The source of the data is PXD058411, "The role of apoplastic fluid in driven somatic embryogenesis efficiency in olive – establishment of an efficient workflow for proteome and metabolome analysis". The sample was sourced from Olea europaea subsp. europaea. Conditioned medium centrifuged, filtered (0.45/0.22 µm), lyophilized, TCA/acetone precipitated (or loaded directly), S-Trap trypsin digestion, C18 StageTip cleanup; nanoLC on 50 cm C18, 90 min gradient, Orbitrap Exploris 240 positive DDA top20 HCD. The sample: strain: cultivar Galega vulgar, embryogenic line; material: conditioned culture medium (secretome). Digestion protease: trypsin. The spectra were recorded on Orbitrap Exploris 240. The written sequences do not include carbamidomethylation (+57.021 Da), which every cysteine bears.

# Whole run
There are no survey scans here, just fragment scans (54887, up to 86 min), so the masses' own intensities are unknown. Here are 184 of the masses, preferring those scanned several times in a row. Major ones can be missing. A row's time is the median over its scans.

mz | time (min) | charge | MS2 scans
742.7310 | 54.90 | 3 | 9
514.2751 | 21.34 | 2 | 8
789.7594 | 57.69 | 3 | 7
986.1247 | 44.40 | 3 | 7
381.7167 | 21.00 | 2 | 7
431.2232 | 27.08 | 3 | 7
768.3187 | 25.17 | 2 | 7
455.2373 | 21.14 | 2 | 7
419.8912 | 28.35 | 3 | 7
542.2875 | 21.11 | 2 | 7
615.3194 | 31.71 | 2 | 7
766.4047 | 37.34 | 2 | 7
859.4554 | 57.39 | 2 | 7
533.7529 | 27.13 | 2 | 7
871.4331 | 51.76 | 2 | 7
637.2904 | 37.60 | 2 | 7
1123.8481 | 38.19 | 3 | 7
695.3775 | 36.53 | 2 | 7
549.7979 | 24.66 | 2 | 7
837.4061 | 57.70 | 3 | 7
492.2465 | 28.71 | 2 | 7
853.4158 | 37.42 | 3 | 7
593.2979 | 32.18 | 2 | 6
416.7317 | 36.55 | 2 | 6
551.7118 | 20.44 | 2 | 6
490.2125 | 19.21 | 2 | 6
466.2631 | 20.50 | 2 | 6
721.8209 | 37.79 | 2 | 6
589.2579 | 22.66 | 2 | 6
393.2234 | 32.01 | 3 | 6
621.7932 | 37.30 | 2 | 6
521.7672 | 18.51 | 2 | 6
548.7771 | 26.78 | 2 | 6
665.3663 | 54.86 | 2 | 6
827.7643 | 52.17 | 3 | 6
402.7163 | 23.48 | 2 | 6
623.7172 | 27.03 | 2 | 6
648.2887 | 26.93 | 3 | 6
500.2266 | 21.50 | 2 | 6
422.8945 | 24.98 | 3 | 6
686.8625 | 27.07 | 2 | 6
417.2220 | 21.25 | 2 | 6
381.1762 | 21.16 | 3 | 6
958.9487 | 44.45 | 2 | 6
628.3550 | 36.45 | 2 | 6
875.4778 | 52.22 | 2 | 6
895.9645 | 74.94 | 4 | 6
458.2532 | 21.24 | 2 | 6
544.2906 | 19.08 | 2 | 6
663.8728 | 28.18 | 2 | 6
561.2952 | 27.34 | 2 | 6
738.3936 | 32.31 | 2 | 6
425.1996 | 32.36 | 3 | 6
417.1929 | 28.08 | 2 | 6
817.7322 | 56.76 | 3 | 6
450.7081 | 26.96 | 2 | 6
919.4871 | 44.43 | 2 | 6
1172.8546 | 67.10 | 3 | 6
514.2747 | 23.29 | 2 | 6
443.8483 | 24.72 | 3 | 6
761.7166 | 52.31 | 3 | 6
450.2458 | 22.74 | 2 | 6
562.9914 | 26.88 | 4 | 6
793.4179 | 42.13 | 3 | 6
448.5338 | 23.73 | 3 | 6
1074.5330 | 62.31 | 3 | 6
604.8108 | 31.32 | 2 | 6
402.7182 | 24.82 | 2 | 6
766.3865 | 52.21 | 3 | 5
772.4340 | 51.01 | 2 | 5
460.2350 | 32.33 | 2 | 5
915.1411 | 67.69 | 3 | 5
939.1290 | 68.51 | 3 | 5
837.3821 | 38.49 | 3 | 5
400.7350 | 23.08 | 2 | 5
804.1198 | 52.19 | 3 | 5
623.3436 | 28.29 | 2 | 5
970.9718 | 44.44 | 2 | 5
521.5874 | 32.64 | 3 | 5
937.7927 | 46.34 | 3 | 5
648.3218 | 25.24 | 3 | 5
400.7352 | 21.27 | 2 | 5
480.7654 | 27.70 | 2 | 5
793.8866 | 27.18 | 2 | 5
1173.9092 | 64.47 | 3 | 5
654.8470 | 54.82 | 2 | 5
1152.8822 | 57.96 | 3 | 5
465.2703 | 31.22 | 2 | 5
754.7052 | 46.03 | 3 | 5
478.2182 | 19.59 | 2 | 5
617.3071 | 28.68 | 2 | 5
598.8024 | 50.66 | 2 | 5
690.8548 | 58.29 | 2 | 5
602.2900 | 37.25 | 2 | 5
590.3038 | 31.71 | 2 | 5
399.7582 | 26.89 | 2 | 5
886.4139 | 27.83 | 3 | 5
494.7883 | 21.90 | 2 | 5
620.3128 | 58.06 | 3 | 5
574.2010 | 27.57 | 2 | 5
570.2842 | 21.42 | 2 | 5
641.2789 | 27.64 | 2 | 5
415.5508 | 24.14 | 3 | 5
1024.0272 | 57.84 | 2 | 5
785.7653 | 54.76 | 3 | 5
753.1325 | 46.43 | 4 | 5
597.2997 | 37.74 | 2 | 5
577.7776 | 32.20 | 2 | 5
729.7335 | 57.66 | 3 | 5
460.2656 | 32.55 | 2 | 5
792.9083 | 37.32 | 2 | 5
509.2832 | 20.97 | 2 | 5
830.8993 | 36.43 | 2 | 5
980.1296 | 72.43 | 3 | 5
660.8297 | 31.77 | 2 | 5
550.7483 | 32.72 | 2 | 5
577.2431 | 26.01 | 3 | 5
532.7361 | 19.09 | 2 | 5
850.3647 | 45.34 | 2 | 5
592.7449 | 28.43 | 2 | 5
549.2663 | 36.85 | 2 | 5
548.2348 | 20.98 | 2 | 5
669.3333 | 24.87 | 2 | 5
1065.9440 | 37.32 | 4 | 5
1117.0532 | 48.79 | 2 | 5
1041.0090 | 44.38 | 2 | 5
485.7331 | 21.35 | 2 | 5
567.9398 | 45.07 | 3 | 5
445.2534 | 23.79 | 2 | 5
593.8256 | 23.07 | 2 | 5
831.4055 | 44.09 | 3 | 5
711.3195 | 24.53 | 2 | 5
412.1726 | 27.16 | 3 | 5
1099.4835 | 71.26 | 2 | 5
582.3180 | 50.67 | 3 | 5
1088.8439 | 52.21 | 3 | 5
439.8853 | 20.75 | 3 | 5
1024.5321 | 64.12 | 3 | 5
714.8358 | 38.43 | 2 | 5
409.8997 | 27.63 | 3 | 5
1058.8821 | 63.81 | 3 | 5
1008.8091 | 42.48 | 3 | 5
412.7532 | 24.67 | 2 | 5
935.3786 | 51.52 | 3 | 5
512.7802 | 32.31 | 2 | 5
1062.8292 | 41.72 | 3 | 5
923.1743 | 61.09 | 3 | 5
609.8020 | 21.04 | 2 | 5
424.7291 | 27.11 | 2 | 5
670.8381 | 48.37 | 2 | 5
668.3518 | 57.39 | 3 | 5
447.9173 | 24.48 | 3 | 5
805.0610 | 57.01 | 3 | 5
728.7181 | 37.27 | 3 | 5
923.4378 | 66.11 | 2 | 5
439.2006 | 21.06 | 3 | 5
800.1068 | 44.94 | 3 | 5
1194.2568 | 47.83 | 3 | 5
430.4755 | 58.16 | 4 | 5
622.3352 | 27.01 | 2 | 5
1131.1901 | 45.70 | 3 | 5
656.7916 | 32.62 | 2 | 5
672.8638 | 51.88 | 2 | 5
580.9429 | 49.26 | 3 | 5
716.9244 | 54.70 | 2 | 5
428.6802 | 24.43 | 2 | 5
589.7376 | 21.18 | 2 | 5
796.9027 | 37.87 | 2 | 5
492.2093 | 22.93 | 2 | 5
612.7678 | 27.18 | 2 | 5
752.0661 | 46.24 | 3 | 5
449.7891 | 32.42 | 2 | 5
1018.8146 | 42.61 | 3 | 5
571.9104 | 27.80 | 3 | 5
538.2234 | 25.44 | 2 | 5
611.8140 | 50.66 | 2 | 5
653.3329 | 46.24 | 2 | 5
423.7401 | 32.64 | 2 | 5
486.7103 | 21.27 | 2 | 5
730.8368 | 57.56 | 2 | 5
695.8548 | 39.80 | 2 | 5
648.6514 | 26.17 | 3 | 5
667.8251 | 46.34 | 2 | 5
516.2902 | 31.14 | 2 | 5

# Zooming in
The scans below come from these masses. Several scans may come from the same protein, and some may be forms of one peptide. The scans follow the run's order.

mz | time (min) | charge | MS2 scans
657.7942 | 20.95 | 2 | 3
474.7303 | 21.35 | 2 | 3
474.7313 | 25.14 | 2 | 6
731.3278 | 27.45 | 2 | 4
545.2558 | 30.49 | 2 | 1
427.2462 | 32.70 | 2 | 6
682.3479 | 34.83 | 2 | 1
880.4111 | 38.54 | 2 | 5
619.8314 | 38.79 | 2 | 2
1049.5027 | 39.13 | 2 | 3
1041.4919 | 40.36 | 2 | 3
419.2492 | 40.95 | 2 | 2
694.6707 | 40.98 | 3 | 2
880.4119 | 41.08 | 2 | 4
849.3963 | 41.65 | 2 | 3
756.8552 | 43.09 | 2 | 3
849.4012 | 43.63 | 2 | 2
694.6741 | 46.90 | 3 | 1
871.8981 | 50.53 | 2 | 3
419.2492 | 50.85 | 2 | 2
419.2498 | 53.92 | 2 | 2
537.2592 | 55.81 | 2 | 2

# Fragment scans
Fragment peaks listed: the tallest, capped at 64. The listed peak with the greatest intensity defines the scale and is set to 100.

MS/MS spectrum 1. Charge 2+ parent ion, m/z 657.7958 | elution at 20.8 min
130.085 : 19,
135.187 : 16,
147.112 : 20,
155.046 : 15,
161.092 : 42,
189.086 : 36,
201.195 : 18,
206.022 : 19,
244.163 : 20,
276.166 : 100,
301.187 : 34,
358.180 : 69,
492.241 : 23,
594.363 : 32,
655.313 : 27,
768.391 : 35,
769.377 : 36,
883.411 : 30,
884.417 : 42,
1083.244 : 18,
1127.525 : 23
Assignment: TSDQDLYTDTR (99%)
Fragment matches: {"276.166": "y2", "161.092": "a2", "189.086": "b2", "768.391": "y6", "883.411": "y7", "655.313": "y5", "492.241": "y4"}

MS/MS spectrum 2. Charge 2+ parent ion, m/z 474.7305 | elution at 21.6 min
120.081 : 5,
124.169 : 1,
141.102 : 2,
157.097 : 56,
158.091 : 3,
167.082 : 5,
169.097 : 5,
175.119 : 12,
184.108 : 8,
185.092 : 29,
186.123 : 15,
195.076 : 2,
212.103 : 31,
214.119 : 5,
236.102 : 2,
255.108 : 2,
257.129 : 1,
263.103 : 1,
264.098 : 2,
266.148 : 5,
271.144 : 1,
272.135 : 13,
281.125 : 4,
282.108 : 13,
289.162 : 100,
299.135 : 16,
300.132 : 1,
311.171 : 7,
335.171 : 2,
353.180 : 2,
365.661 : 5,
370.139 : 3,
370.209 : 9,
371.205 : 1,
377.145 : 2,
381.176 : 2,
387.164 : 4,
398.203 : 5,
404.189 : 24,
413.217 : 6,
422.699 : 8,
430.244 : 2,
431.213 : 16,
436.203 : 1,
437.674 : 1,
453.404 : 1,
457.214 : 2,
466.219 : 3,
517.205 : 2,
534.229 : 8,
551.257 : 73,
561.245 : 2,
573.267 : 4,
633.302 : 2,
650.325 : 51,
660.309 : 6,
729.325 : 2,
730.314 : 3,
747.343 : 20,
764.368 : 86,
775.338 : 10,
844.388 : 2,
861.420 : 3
Assignment: SPNVFDNR (99%)
Fragment matches: {"289.162": "y2", "764.368": "y6", "551.257": "y4", "157.097": "a2", "650.325": "y5", "212.103": "internal-PN", "185.092": "b2", "404.189": "y3", "747.343": "y6-NH3", "299.135": "b3", "431.213": "y7 2+", "186.123": "internal-NV-CO", "282.108": "b3-NH3", "272.135": "y2-NH3", "175.119": "y1", "370.209": "a4", "422.699": "y7-NH3 2+", "184.108": "internal-PN-CO", "534.229": "y4-NH3", "311.171": "internal-PNV", "167.082": "b2-H2O", "398.203": "b4", "214.119": "internal-NV", "120.081": "F immonium", "281.125": "b3-H2O", "387.164": "y3-NH3", "573.267": "internal-PNVFD", "861.420": "y7", "466.219": "parent-NH3 2+", "158.091": "y1-NH3", "377.145": "internal-FDN", "633.302": "y5-NH3", "844.388": "y7-NH3", "381.176": "b4-NH3", "263.103": "internal-FD"}

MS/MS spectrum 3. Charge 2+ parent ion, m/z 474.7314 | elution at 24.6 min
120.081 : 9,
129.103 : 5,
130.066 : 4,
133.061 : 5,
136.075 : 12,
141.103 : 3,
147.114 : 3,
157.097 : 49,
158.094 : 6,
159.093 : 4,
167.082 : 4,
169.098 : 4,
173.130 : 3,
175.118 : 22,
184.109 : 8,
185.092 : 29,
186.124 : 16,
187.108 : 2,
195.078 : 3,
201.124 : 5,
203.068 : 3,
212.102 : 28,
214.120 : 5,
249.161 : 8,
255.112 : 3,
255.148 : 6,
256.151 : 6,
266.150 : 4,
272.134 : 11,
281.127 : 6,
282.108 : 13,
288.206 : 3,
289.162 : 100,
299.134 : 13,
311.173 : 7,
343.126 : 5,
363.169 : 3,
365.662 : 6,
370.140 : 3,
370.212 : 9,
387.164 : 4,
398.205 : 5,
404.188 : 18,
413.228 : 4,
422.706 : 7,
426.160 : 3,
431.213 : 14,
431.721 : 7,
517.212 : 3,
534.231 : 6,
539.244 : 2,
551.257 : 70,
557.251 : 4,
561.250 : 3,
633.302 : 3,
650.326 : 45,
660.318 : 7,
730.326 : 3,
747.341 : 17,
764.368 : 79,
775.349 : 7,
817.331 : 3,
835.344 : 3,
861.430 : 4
The same precursor as scan 2, but 3 min later. Recurring here: scan 2's b4, y1, y2, y3, y4, y5, y6 and y7 2+.
Assignment: SPNVFDNR (99%)
Fragment matches: {"289.162": "y2", "764.368": "y6", "551.257": "y4", "157.097": "a2", "650.326": "y5", "185.092": "b2", "212.102": "internal-PN", "175.118": "y1", "404.188": "y3", "747.341": "y6-NH3", "186.124": "internal-NV-CO", "431.213": "y7 2+", "299.134": "b3", "282.108": "b3-NH3", "272.134": "y2-NH3", "120.081": "F immonium", "184.109": "internal-PN-CO", "311.173": "internal-PNV", "281.127": "b3-H2O", "158.094": "y1-NH3", "534.231": "y4-NH3", "214.120": "internal-NV", "398.205": "b4", "387.164": "y3-NH3", "167.082": "b2-H2O", "633.302": "y5-NH3"}

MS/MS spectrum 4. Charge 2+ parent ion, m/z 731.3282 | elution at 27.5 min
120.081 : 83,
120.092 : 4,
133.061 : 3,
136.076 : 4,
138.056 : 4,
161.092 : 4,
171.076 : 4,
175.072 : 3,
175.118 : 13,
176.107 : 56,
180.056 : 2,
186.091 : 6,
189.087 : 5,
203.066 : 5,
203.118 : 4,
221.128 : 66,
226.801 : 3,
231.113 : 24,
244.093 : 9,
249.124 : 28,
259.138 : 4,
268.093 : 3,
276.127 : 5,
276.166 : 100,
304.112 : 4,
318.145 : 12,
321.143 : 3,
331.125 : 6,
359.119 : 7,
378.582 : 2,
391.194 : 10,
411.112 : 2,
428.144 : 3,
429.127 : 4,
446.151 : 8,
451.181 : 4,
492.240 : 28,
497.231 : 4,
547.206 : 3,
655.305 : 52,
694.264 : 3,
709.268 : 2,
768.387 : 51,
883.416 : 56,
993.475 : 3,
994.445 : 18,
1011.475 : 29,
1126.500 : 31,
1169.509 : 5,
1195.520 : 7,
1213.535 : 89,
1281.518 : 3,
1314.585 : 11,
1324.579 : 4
Against scan 1, this peptide measures about 147.06 Da heavier. Recurring here: scan 1's y2, y4, y5, y6 and y7.
Assignment: FTSDQDLYTDTR (99%)
Fragment matches: {"276.166": "y2", "1213.535": "y10", "120.081": "F immonium", "221.128": "a2", "883.416": "y7", "655.305": "y5", "768.387": "y6", "1126.500": "y9", "1011.475": "y8", "492.240": "y4", "249.124": "b2", "231.113": "b2-H2O", "994.445": "y8-NH3", "175.118": "y1", "318.145": "b3-H2O", "1314.585": "y11", "391.194": "y3", "244.093": "internal-DQ", "446.151": "internal-SDQD", "359.119": "internal-DQD", "1195.520": "y10-H2O", "331.125": "internal-SDQ", "189.087": "internal-TS", "203.066": "internal-SD", "451.181": "b4", "161.092": "internal-TS-CO", "497.231": "y8-H2O 2+", "171.076": "internal-TS-H2O", "259.138": "y2-NH3", "304.112": "internal-TSD", "136.076": "Y immonium", "993.475": "y8-H2O", "175.072": "internal-SD-CO", "694.264": "b6"}

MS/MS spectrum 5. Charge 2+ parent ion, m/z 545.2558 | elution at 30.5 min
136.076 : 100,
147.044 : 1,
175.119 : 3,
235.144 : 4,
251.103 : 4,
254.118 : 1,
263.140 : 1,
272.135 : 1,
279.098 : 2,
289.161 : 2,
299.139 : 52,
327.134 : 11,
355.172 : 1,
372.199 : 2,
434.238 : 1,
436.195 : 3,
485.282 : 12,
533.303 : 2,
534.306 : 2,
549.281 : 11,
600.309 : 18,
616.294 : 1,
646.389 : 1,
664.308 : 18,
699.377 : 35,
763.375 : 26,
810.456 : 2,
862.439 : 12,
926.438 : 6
Assignment: YYVDLM[Oxidation]NR (99%)
Fragment matches: {"136.076": "Y immonium", "299.139": "a2", "699.377": "y6-CH4SO", "763.375": "y6", "600.309": "y5-CH4SO", "664.308": "y5", "485.282": "y4-CH4SO", "862.439": "y7-CH4SO", "327.134": "b2", "549.281": "y4", "926.438": "y7", "235.144": "internal-YV-CO", "175.119": "y1", "436.195": "y3", "372.199": "y3-CH4SO", "289.161": "y2", "263.140": "internal-YV", "272.135": "y2-NH3"}

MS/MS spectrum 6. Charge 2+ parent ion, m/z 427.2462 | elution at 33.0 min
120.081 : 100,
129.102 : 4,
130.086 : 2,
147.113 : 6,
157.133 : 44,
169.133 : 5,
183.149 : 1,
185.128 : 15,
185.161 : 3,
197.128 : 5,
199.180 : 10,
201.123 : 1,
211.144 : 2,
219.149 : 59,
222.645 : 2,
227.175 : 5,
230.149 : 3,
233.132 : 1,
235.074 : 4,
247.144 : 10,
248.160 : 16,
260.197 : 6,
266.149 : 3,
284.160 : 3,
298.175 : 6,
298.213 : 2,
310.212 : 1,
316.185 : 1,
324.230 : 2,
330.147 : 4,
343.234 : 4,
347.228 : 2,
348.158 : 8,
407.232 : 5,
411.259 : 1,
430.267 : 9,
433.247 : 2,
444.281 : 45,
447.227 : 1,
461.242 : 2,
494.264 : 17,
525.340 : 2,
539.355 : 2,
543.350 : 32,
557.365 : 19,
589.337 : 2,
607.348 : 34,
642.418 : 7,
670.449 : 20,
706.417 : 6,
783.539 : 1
Assignment: FVISM[Oxidation]IK (98%)
Fragment matches: {"120.081": "F immonium", "219.149": "a2", "607.348": "y5", "543.350": "y5-CH4SO", "494.264": "y4", "247.144": "b2", "430.267": "y4-CH4SO", "348.158": "internal-ISM[Oxidation]", "642.418": "y6-CH4SO", "147.113": "y1", "706.417": "y6", "260.197": "y2", "407.232": "y3", "129.102": "y1-H2O", "235.074": "internal-SM[Oxidation]", "330.147": "internal-ISM[Oxidation]-H2O", "343.234": "y3-CH4SO", "130.086": "y1-NH3", "461.242": "internal-ISM[Oxidation]I", "589.337": "y5-H2O", "201.123": "internal-IS", "447.227": "internal-VISM[Oxidation]"}

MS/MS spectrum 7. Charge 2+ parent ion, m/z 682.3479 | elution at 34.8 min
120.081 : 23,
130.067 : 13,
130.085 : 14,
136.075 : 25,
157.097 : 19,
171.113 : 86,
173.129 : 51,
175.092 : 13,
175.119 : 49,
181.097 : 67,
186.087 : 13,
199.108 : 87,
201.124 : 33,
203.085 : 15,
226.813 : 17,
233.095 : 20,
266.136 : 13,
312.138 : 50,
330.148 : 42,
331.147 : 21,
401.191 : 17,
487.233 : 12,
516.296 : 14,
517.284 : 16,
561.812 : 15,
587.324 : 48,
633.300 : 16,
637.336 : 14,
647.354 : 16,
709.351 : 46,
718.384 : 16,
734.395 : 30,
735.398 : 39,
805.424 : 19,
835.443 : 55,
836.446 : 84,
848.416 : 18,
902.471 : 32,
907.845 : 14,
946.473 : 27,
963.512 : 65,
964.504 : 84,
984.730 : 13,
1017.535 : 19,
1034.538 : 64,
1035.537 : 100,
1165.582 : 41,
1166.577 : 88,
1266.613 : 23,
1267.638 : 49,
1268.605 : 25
Assignment: PTMAQTFANNLR (99%)
Fragment matches: {"199.108": "b2", "171.113": "a2", "181.097": "b2-H2O", "963.512": "y8", "1034.538": "y9", "835.443": "y7", "312.138": "b3-H2O", "175.119": "y1", "587.324": "y5", "330.148": "b3", "1165.582": "y10", "734.395": "y6", "946.473": "y8-NH3", "1266.613": "y11", "120.081": "F immonium", "233.095": "internal-TM", "401.191": "b4", "203.085": "internal-MA", "516.296": "y4", "186.087": "internal-AN", "175.092": "internal-MA-CO"}

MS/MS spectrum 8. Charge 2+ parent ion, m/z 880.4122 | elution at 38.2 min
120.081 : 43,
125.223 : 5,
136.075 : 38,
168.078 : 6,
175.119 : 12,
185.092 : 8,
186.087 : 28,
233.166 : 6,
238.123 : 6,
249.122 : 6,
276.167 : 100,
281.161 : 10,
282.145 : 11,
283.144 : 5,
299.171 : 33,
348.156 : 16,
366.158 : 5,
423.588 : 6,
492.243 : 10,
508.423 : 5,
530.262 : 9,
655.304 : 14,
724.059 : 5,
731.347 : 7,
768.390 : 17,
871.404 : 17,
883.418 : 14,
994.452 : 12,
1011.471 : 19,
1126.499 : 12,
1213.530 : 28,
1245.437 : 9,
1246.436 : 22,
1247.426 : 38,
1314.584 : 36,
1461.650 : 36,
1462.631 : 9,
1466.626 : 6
Compared with scan 4, this peptide measures about 298.17 Da heavier. Recurring here: that scan's y4, y5, y6, y7, y8, y9, y10 and y11.
Assignment: QGLFTSDQDLYTDTR (99%)
Fragment matches: {"276.167": "y2", "120.081": "F immonium", "136.075": "Y immonium", "1314.584": "y11", "1461.650": "y12", "299.171": "b3", "1213.530": "y10", "186.087": "b2", "1011.471": "y8", "768.390": "y6", "871.404": "parent-H2O 2+", "883.418": "y7", "655.304": "y5", "175.119": "y1", "994.452": "y8-NH3", "1126.499": "y9", "282.145": "b3-NH3", "281.161": "b3-H2O", "492.243": "y4", "530.262": "b5-NH3", "168.078": "b2-H2O", "249.122": "internal-FT"}

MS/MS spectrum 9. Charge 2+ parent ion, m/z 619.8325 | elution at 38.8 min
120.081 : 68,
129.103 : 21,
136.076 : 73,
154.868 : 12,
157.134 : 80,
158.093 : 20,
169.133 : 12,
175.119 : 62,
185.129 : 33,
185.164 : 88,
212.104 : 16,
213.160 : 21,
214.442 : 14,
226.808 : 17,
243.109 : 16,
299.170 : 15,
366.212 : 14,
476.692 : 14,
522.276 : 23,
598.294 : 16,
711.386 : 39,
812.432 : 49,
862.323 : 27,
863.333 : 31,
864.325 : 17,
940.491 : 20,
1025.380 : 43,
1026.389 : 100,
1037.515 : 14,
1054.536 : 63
Assignment: AINQTLFFER (99%)
Fragment matches: {"157.134": "a2", "120.081": "F immonium", "1054.536": "y8", "175.119": "y1", "812.432": "y6", "711.386": "y5", "185.129": "b2", "158.093": "y1-NH3", "940.491": "y7", "243.109": "internal-NQ", "598.294": "y4", "299.170": "b3", "1037.515": "y8-NH3"}

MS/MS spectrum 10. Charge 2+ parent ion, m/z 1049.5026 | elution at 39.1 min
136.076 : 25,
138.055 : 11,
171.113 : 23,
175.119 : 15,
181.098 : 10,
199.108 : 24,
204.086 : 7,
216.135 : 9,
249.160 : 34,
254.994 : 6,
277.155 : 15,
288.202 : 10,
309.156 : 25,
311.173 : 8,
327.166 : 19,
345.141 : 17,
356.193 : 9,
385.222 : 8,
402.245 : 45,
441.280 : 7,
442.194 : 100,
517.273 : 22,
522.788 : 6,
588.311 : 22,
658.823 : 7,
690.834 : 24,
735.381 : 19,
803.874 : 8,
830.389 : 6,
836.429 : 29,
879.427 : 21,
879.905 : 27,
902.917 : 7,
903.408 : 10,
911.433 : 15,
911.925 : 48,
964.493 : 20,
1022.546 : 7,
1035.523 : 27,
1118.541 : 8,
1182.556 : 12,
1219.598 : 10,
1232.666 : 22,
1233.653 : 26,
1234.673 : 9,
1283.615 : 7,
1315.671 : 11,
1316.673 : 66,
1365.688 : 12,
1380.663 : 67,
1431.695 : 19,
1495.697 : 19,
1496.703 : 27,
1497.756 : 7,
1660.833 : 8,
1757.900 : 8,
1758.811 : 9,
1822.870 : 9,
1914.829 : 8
Assignment: LYPTQDPTM[Oxidation]AQTFAN[Deamidated]NLR (98%)
Fragment matches: {"442.194": "internal-PTQD", "1380.663": "y12", "402.245": "y3", "249.160": "a2", "836.429": "y7", "1496.703": "y13 iso1", "1035.523": "y9", "309.156": "internal-PTQ-H2O", "136.076": "Y immonium", "690.834": "y12 2+", "199.108": "internal-PT", "171.113": "internal-PT-CO", "517.273": "y4", "588.311": "y5", "879.427": "y16-CH4SO 2+", "964.493": "y8", "1495.697": "y13", "735.381": "y6", "1431.695": "y13-CH4SO", "327.166": "internal-PTQ", "345.141": "internal-TQD", "911.433": "y16 2+", "277.155": "b2", "175.119": "y1", "1182.556": "y10", "288.202": "y2", "181.098": "internal-PT-H2O", "356.193": "b3-H2O", "803.874": "y14-NH3 2+", "385.222": "y3-NH3", "1283.615": "y11", "902.917": "y16-NH3 2+"}

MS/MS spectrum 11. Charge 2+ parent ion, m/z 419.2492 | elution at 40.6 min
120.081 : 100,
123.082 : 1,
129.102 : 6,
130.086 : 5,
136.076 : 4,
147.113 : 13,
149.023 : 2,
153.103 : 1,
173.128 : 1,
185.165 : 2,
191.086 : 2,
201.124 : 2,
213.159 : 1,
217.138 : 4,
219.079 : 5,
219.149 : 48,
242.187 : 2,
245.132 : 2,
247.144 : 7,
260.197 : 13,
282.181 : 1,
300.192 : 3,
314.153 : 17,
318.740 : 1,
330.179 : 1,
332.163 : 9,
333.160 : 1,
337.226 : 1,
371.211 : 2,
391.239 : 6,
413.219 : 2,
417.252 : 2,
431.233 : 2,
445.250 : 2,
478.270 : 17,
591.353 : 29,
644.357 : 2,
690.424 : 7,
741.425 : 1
Against scan 6, the neutral mass is about 15.99 Da lighter. Recurring here: scan 6's b2, y1 and y2. Shifted by that mass: that scan's y3 to 391.239, y4 to 478.270, y5 to 591.353, y6 to 690.424.
Assignment: FVISMIK (98%)
Fragment matches: {"120.081": "F immonium", "219.149": "a2", "591.353": "y5", "314.153": "internal-ISM-H2O", "478.270": "y4", "147.113": "y1", "260.197": "y2", "332.163": "internal-ISM", "247.144": "b2", "690.424": "y6", "129.102": "y1-H2O", "391.239": "y3", "219.079": "internal-SM", "130.086": "y1-NH3", "217.138": "internal-MI-CO", "300.192": "internal-VIS", "201.124": "internal-IS", "242.187": "y2-H2O", "431.233": "internal-VISM", "245.132": "internal-MI", "445.250": "internal-ISMI", "191.086": "internal-SM-CO", "185.165": "internal-VI-CO", "282.181": "internal-VIS-H2O", "173.128": "internal-IS-CO", "213.159": "internal-VI"}

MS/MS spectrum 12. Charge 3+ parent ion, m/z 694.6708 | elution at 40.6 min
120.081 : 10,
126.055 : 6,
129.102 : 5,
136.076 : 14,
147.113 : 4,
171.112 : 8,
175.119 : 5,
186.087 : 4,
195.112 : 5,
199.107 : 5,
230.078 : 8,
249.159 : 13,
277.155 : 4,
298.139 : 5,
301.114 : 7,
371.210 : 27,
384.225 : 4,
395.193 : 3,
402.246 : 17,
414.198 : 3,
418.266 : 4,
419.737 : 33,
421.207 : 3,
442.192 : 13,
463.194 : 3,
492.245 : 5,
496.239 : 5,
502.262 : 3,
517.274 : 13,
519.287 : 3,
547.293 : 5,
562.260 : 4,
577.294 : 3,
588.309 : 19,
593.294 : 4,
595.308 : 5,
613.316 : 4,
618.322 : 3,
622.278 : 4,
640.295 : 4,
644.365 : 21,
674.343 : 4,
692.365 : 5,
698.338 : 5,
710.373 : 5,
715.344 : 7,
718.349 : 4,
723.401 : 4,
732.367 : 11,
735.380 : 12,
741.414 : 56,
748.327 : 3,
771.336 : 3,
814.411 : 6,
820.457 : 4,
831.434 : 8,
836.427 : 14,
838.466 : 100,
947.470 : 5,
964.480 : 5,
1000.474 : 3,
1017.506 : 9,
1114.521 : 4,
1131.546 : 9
Relative to scan 10, this peptide measures about 16.00 Da lighter. Shared peaks include scan 10's b2, y1, y3, y4, y5, y6, y7 and y8.
Assignment: LYPTQDPTMAQTFAN[Deamidated]NLR (98%)
Fragment matches: {"588.309": "y5", "402.246": "y3", "136.076": "Y immonium", "836.427": "y7", "517.274": "y4", "442.192": "internal-PTQD", "249.159": "a2", "735.380": "y6", "120.081": "F immonium", "1017.506": "y9-H2O", "301.114": "internal-AN[Deamidated]N", "947.470": "y8-NH3", "964.480": "y8", "175.119": "y1", "640.295": "internal-PTQDPT", "277.155": "b2", "718.349": "b6", "414.198": "internal-AN[Deamidated]NL"}

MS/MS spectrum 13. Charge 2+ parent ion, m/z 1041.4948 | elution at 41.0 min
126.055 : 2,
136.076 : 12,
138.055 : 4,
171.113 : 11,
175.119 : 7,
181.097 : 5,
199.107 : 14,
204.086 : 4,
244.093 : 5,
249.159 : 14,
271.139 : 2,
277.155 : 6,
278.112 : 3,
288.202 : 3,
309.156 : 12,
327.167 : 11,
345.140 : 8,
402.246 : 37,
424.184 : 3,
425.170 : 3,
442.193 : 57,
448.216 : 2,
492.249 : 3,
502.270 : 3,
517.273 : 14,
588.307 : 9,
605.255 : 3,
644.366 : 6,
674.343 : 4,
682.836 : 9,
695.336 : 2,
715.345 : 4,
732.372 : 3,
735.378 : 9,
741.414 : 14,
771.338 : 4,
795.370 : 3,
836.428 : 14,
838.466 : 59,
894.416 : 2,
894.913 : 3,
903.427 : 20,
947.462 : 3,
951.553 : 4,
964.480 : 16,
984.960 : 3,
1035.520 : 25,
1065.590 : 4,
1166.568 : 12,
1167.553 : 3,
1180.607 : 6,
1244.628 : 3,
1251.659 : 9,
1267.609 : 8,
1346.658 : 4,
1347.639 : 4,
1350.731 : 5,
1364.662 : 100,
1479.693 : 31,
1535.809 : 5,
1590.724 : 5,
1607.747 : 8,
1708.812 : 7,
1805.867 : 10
Same neutral mass as scan 12, at another charge and at about the same time. Shared peaks include that scan's b2, y1, y3, y4, y5, y6, y7 and y8.
Assignment: LYPTQDPTMAQTFAN[Deamidated]NLR (98%)
Fragment matches: {"1364.662": "y12", "442.193": "internal-PTQD", "402.246": "y3", "1479.693": "y13", "1035.520": "y9", "903.427": "y16 2+", "964.480": "y8", "517.273": "y4", "199.107": "internal-PT", "249.159": "a2", "836.428": "y7", "309.156": "internal-PTQ-H2O", "136.076": "Y immonium", "1166.568": "y10", "171.113": "internal-PT-CO", "327.167": "internal-PTQ", "735.378": "y6", "588.307": "y5", "682.836": "y12 2+", "1607.747": "y14", "345.140": "internal-TQD", "1267.609": "y11", "1708.812": "y15", "175.119": "y1", "277.155": "b2", "181.097": "internal-PT-H2O", "244.093": "internal-QD", "1590.724": "y14-NH3", "1346.658": "y12-H2O", "795.370": "y14-H2O 2+", "894.913": "y16-NH3 2+", "947.462": "y8-NH3", "288.202": "y2", "984.960": "y17 2+", "448.216": "internal-AQTF", "894.416": "y16-H2O 2+"}

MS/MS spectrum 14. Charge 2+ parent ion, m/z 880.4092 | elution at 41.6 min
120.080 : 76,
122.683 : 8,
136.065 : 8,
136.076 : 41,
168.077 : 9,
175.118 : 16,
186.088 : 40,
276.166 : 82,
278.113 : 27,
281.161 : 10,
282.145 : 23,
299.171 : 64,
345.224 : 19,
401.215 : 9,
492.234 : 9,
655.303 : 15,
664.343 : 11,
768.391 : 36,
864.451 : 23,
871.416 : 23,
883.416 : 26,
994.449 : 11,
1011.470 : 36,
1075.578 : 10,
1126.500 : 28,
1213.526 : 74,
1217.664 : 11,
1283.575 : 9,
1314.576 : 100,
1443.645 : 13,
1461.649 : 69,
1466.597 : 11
The same precursor as scan 8, but 3 min later. Shared peaks include that scan's y5, y6, y7, y8, y9, y10, y11 and y12.
Assignment: QGLFTSDQDLYTDTR (99%)
Fragment matches: {"1314.576": "y11", "276.166": "y2", "120.080": "F immonium", "1213.526": "y10", "1461.649": "y12", "299.171": "b3", "136.076": "Y immonium", "186.088": "b2", "768.391": "y6", "1011.470": "y8", "1126.500": "y9", "883.416": "y7", "282.145": "b3-NH3", "175.118": "y1", "655.303": "y5", "1443.645": "y12-H2O", "994.449": "y8-NH3", "281.161": "b3-H2O", "492.234": "y4", "168.077": "b2-H2O"}

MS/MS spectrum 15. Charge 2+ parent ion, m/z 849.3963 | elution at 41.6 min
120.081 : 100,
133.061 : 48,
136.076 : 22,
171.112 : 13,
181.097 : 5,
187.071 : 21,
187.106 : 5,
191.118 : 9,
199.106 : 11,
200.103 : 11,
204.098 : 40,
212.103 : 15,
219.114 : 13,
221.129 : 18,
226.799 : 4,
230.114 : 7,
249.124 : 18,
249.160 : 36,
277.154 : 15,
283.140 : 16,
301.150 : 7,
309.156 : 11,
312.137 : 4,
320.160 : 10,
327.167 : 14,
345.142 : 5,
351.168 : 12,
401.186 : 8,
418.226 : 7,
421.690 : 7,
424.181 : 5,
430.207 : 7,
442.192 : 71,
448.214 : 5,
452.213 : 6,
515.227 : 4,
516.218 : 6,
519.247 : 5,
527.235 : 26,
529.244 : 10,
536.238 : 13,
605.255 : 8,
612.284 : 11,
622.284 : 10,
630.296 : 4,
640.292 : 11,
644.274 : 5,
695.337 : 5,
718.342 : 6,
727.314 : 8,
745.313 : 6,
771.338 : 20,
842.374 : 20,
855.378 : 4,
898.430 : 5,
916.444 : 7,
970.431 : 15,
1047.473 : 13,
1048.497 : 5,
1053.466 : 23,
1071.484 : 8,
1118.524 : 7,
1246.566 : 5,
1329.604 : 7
Against scan 12, this peptide measures about 384.21 Da lighter. The peaks in common include scan 12's b2 and b6. Shifted by that mass: scan 12's y4 to 133.061 (y1 here), y5 to 204.098 (y2 here), y6 to 351.168 (y3 here), y7 to 452.213 (y4 here).
Assignment: LYPTQDPTMAQTFAN (99%)
Fragment matches: {"120.081": "F immonium", "442.192": "internal-PTQD", "133.061": "y1", "204.098": "y2", "249.160": "a2", "136.076": "Y immonium", "187.071": "y2-NH3", "283.140": "internal-AQT-H2O", "277.154": "b2", "327.167": "internal-PTQ", "1047.473": "b9", "351.168": "y3", "309.156": "internal-PTQ-H2O", "640.292": "internal-PTQDPT", "320.160": "internal-TFA", "529.244": "internal-PTMAQ", "401.186": "internal-PTMA", "1329.604": "b12-H2O", "1118.524": "b10", "301.150": "internal-AQT", "916.444": "b8", "718.342": "b6", "452.213": "y4", "898.430": "b8-H2O", "1246.566": "b11", "345.142": "internal-TQD", "630.296": "internal-PTMAQT"}

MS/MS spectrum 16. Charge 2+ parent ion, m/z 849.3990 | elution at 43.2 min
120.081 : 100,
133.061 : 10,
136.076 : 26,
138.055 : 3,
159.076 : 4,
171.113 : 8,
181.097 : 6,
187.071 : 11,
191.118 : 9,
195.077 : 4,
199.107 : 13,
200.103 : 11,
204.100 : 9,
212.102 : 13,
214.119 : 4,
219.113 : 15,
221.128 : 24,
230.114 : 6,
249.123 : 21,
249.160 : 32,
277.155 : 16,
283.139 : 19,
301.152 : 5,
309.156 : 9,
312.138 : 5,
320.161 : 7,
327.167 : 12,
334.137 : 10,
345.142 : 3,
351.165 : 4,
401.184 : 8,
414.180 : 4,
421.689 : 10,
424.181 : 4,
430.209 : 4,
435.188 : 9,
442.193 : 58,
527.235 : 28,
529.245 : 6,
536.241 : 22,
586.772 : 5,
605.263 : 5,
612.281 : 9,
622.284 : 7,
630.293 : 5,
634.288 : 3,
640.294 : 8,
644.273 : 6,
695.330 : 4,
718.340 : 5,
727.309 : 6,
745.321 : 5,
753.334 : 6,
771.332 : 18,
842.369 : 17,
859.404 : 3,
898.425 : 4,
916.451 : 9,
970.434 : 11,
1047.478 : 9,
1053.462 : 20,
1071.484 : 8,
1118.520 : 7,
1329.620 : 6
The same precursor as scan 15, but 2 min later. The peaks in common include scan 15's b2, b6, b8, b9, b10, y1, y2 and y3.
Assignment: LYPTQDPTMAQTFAN (99%)
Fragment matches: {"120.081": "F immonium", "442.193": "internal-PTQD", "249.160": "a2", "136.076": "Y immonium", "283.139": "internal-AQT-H2O", "277.155": "b2", "327.167": "internal-PTQ", "187.071": "y2-NH3", "133.061": "y1", "334.137": "y3-NH3", "309.156": "internal-PTQ-H2O", "204.100": "y2", "1047.478": "b9", "916.451": "b8", "435.188": "y4-NH3", "640.294": "internal-PTQDPT", "401.184": "internal-PTMA", "320.161": "internal-TFA", "1118.520": "b10", "529.245": "internal-PTMAQ", "1329.620": "b12-H2O", "718.340": "b6", "301.152": "internal-AQT", "630.293": "internal-PTMAQT", "351.165": "y3", "898.425": "b8-H2O", "634.288": "y6-NH3", "345.142": "internal-TQD"}

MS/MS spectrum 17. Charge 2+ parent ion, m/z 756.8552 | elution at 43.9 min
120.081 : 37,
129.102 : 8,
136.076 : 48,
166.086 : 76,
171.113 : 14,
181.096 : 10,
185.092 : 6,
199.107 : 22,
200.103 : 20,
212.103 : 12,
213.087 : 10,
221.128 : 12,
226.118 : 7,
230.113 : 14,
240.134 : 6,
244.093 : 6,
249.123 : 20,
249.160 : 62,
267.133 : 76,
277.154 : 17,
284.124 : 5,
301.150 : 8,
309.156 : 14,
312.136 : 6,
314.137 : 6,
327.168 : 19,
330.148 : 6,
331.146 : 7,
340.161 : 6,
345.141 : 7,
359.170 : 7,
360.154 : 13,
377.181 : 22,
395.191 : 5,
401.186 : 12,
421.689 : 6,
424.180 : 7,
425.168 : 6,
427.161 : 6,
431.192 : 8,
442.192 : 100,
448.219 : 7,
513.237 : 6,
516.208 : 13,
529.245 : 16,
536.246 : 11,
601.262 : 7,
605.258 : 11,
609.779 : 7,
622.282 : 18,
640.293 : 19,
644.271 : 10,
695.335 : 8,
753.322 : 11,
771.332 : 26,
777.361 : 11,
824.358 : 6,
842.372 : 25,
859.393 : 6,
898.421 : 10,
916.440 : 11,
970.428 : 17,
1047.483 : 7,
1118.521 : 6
Compared with scan 15, the neutral mass is about 185.08 Da lighter. Recurring here: that scan's b2, b8, b9 and b10. Shifted by that mass: scan 15's y3 to 166.086 (y1 here), y4 to 267.133 (y2 here).
Assignment: LYPTQDPTMAQTF (99%)
Fragment matches: {"442.192": "internal-PTQD", "267.133": "y2", "166.086": "y1", "249.160": "a2", "136.076": "Y immonium", "120.081": "F immonium", "377.181": "y3-H2O", "199.107": "internal-PT", "200.103": "internal-AQ", "249.123": "y2-H2O", "640.293": "internal-PTQDPT", "327.168": "internal-PTQ", "277.154": "b2", "529.245": "internal-PTMAQ", "230.113": "internal-TQ", "171.113": "internal-PT-CO", "309.156": "internal-PTQ-H2O", "401.186": "internal-PTMA", "212.103": "internal-TQ-H2O", "777.361": "y7-H2O", "916.440": "b8", "898.421": "b8-H2O", "213.087": "internal-DP", "181.096": "internal-PT-H2O", "301.150": "internal-AQT", "448.219": "y4-H2O", "331.146": "internal-MAQ", "345.141": "internal-TQD", "1047.483": "b9", "330.148": "internal-PTM", "185.092": "internal-DP-CO", "244.093": "internal-QD", "312.136": "internal-PTM-H2O", "1118.521": "b10", "395.191": "y3"}

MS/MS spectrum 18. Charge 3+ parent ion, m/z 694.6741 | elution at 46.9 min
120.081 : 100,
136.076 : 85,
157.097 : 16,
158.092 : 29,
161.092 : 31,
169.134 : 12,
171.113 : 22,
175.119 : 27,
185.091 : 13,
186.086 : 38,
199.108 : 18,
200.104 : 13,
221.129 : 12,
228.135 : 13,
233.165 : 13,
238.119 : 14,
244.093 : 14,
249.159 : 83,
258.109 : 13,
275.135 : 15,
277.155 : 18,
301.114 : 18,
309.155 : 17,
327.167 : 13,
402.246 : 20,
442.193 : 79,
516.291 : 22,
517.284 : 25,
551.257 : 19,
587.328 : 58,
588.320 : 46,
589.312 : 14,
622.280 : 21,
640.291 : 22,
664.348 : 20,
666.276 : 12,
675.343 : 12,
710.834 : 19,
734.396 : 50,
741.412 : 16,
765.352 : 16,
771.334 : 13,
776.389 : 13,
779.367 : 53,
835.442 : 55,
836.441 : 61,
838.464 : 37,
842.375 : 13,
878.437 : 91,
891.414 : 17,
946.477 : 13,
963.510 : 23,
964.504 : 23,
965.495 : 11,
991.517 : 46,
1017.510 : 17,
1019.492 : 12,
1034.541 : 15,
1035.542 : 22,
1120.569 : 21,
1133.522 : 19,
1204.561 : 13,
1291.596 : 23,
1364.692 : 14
Assignment: LYPTQDPTMAQTFANNLR with an M+1 precursor (75%); or LYPTQ[Deamidated]DPTMAQTFANNLR (10%)
Fragment matches for the leading candidate: {"120.081": "F immonium", "136.076": "Y immonium", "249.159": "a2", "442.193": "internal-PTQD", "836.441": "y7 iso1", "587.328": "y5", "835.442": "y7", "734.396": "y6", "158.092": "y1-NH3", "175.119": "y1", "963.510": "y8", "640.291": "internal-PTQDPT", "1035.542": "y9 iso1", "516.291": "y4", "402.246": "y3", "277.155": "b2", "309.155": "internal-PTQ-H2O", "1017.510": "y9-NH3", "1034.541": "y9", "946.477": "y8-NH3", "327.167": "internal-PTQ"}

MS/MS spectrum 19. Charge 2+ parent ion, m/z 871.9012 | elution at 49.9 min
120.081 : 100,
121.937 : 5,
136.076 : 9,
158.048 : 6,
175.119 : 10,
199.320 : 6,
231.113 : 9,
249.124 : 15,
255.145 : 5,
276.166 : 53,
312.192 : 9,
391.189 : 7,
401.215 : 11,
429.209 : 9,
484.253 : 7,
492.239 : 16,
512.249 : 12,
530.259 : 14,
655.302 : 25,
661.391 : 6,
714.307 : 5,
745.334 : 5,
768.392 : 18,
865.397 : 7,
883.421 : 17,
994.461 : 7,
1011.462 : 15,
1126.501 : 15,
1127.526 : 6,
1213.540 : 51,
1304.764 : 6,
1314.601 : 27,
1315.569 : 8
Compared with scan 14, the neutral mass is about 17.02 Da lighter. Shared peaks include scan 14's y4, y5, y6, y7, y8, y9, y10 and y11.
Assignment: [Gln->pyro-Glu]-QGLFTSDQDLYTDTR (99%)
Fragment matches: {"120.081": "F immonium", "276.166": "y2", "1213.540": "y10", "1314.601": "y11", "655.302": "y5", "768.392": "y6", "883.421": "y7", "492.239": "y4", "1011.462": "y8", "1126.501": "y9", "249.124": "internal-FT", "530.259": "b5", "512.249": "b5-H2O", "401.215": "a4", "175.119": "y1", "231.113": "internal-FT-H2O", "136.076": "Y immonium", "429.209": "b4", "994.461": "y8-NH3", "391.189": "y3", "865.397": "y7-H2O", "714.307": "b7-H2O"}

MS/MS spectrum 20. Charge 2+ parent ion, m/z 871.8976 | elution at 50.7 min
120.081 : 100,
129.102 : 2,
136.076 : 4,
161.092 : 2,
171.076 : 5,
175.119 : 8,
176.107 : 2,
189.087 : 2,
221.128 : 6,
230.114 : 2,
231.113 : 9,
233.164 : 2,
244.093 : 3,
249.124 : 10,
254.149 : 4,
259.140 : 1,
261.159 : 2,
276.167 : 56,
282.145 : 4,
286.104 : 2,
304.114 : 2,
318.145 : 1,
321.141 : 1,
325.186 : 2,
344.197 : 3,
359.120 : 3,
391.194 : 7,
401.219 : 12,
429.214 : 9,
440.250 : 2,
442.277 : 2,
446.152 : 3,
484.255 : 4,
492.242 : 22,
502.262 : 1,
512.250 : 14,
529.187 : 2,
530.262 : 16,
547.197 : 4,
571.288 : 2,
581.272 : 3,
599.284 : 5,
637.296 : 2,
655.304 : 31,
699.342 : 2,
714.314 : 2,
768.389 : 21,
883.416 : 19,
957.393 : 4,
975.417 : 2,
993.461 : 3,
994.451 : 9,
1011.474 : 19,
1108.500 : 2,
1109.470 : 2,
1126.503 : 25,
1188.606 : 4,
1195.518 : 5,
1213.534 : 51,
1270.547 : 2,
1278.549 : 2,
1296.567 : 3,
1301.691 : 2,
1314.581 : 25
Same precursor as scan 19. Shared peaks include scan 19's y4, y5, y6, y7, y8, y9, y10 and y11.
Assignment: [Gln->pyro-Glu]-QGLFTSDQDLYTDTR (99%)
Fragment matches: {"120.081": "F immonium", "276.167": "y2", "1213.534": "y10", "655.304": "y5", "1126.503": "y9", "1314.581": "y11", "492.242": "y4", "768.389": "y6", "1011.474": "y8", "883.416": "y7", "530.262": "b5", "512.250": "b5-H2O", "401.219": "a4", "249.124": "internal-FT", "231.113": "internal-FT-H2O", "429.214": "b4", "994.451": "y8-NH3", "175.119": "y1", "391.194": "y3", "221.128": "internal-FT-CO", "599.284": "b6-H2O", "171.076": "internal-TS-H2O", "1195.518": "y10-H2O", "136.076": "Y immonium", "254.149": "a3", "957.393": "b9-H2O", "282.145": "b3", "1296.567": "y11-H2O", "359.120": "internal-DQD", "446.152": "internal-SDQD", "244.093": "internal-DQ", "993.461": "y8-H2O", "233.164": "internal-LF-CO", "189.087": "internal-TS", "714.314": "b7-H2O", "1109.470": "y9-NH3", "304.114": "internal-TSD", "286.104": "internal-TSD-H2O", "637.296": "y5-H2O", "161.092": "internal-TS-CO", "1108.500": "y9-H2O", "261.159": "internal-LF", "259.140": "y2-NH3"}

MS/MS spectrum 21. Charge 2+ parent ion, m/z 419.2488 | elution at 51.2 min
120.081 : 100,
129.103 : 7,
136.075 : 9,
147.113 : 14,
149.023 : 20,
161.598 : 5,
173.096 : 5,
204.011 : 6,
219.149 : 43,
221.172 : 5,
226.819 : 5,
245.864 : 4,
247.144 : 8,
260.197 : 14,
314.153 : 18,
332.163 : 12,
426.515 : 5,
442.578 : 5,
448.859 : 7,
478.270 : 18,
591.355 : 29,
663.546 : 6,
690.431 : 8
Same precursor as scan 11, but 11 min later. Shared peaks include scan 11's b2, y1, y2, y4 and y5.
Assignment: FVISMIK (90%)
Fragment matches: {"120.081": "F immonium", "219.149": "a2", "591.355": "y5", "314.153": "internal-ISM-H2O", "478.270": "y4", "147.113": "y1", "260.197": "y2", "332.163": "internal-ISM", "247.144": "b2", "129.103": "y1-H2O"}

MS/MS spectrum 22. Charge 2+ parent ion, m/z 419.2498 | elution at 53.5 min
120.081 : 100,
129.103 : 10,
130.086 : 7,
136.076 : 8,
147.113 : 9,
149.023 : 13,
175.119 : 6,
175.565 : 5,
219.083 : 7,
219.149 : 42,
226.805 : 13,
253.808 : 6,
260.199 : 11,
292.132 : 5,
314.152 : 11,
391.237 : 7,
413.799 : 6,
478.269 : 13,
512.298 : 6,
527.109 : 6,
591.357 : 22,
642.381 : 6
The same precursor as scan 11, but 13 min later. Shared peaks include that scan's y1, y2, y3, y4 and y5.
Assignment: FVISMIK (95%)
Fragment matches: {"120.081": "F immonium", "219.149": "a2", "591.357": "y5", "478.269": "y4", "260.199": "y2", "129.103": "y1-H2O", "147.113": "y1", "391.237": "y3", "130.086": "y1-NH3"}

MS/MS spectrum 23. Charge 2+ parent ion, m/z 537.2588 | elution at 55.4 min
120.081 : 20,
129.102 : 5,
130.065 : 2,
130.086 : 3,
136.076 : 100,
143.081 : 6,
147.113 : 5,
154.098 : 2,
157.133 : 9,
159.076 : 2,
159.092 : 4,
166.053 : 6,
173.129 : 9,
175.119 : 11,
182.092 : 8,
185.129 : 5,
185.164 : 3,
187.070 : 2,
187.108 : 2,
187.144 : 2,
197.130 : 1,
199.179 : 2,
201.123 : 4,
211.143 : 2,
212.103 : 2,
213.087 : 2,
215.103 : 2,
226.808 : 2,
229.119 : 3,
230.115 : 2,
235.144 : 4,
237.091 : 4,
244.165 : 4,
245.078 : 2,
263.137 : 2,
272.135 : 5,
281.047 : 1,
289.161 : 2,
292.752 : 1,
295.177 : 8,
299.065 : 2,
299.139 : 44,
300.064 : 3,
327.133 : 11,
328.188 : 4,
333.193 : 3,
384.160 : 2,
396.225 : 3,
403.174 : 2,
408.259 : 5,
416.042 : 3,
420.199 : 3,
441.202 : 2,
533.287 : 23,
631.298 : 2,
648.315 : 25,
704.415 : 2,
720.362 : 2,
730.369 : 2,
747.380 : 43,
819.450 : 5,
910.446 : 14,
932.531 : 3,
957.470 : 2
Relative to scan 5, this peptide measures about 15.99 Da lighter. Shared peaks include that scan's b2, y1 and y2. Moved by the same mass: scan 5's y3 to 420.199, y4 to 533.287, y5 to 648.315, y6 to 747.380, y7 to 910.446.
Assignment: YYVDLMNR (99%)
Fragment matches: {"136.076": "Y immonium", "299.139": "a2", "747.380": "y6", "648.315": "y5", "533.287": "y4", "910.446": "y7", "327.133": "b2", "175.119": "y1", "272.135": "y2-NH3", "201.123": "internal-DL-CO", "235.144": "internal-YV-CO", "328.188": "internal-VDL", "229.119": "internal-DL", "420.199": "y3", "289.161": "y2", "263.137": "internal-YV", "403.174": "y3-NH3", "215.103": "internal-VD", "187.108": "internal-VD-CO"}

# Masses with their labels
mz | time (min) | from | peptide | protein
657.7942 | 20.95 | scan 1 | TSDQDLYTDTR | Peroxidase (A0A8S0PG50)
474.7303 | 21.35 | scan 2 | SPNVFDNR | Peroxidase (A0A8S0PG50)
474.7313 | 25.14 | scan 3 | SPNVFDNR | Peroxidase (A0A8S0PG50)
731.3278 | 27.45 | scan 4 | FTSDQDLYTDTR | Peroxidase (A0A8S0PG50)
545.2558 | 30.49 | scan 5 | YYVDLM[Oxidation]NR | Peroxidase (A0A8S0PG50)
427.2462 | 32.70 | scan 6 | FVISM[Oxidation]IK | Peroxidase (A0A8S0PG50)
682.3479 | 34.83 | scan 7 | PTMAQTFANNLR | Peroxidase (A0A8S0PG50)
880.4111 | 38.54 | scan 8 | QGLFTSDQDLYTDTR | Peroxidase (A0A8S0PG50)
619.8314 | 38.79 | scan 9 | AINQTLFFER | Peroxidase (A0A8S0PG50)
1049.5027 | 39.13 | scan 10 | LYPTQDPTM[Oxidation]AQTFAN[Deamidated]NLR | Peroxidase (A0A8S0PG50)
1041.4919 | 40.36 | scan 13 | LYPTQDPTMAQTFAN[Deamidated]NLR | Peroxidase (A0A8S0PG50)
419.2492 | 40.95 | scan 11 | FVISMIK | Peroxidase (A0A8S0PG50)
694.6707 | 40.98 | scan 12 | LYPTQDPTMAQTFAN[Deamidated]NLR | Peroxidase (A0A8S0PG50)
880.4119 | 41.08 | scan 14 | QGLFTSDQDLYTDTR | Peroxidase (A0A8S0PG50)
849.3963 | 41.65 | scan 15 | LYPTQDPTMAQTFAN | Peroxidase (A0A8S0PG50)
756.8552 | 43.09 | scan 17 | LYPTQDPTMAQTF | Peroxidase (A0A8S0PG50)
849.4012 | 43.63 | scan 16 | LYPTQDPTMAQTFAN | Peroxidase (A0A8S0PG50)
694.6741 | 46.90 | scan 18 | LYPTQDPTMAQTFANNLR with an M+1 precursor (modification uncertain) | Peroxidase (A0A8S0PG50)
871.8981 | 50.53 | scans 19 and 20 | [Gln->pyro-Glu]-QGLFTSDQDLYTDTR | Peroxidase (A0A8S0PG50)
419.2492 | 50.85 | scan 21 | FVISMIK | Peroxidase (A0A8S0PG50)
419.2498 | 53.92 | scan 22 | FVISMIK | Peroxidase (A0A8S0PG50)
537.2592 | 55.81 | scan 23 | YYVDLMNR | Peroxidase (A0A8S0PG50)

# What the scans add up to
- Scans 1, 2, 3, 4, 5, 6, 7, 8, 9, 10, 11, 12, 13, 14, 15, 16, 17, 18, 19, 20, 21, 22 and 23: 11 peptides of Peroxidase (OLEA9_A080479, A0A8S0PG50). These scans cover residues 239-256, 274-304 and 313-329 of its 371 residues.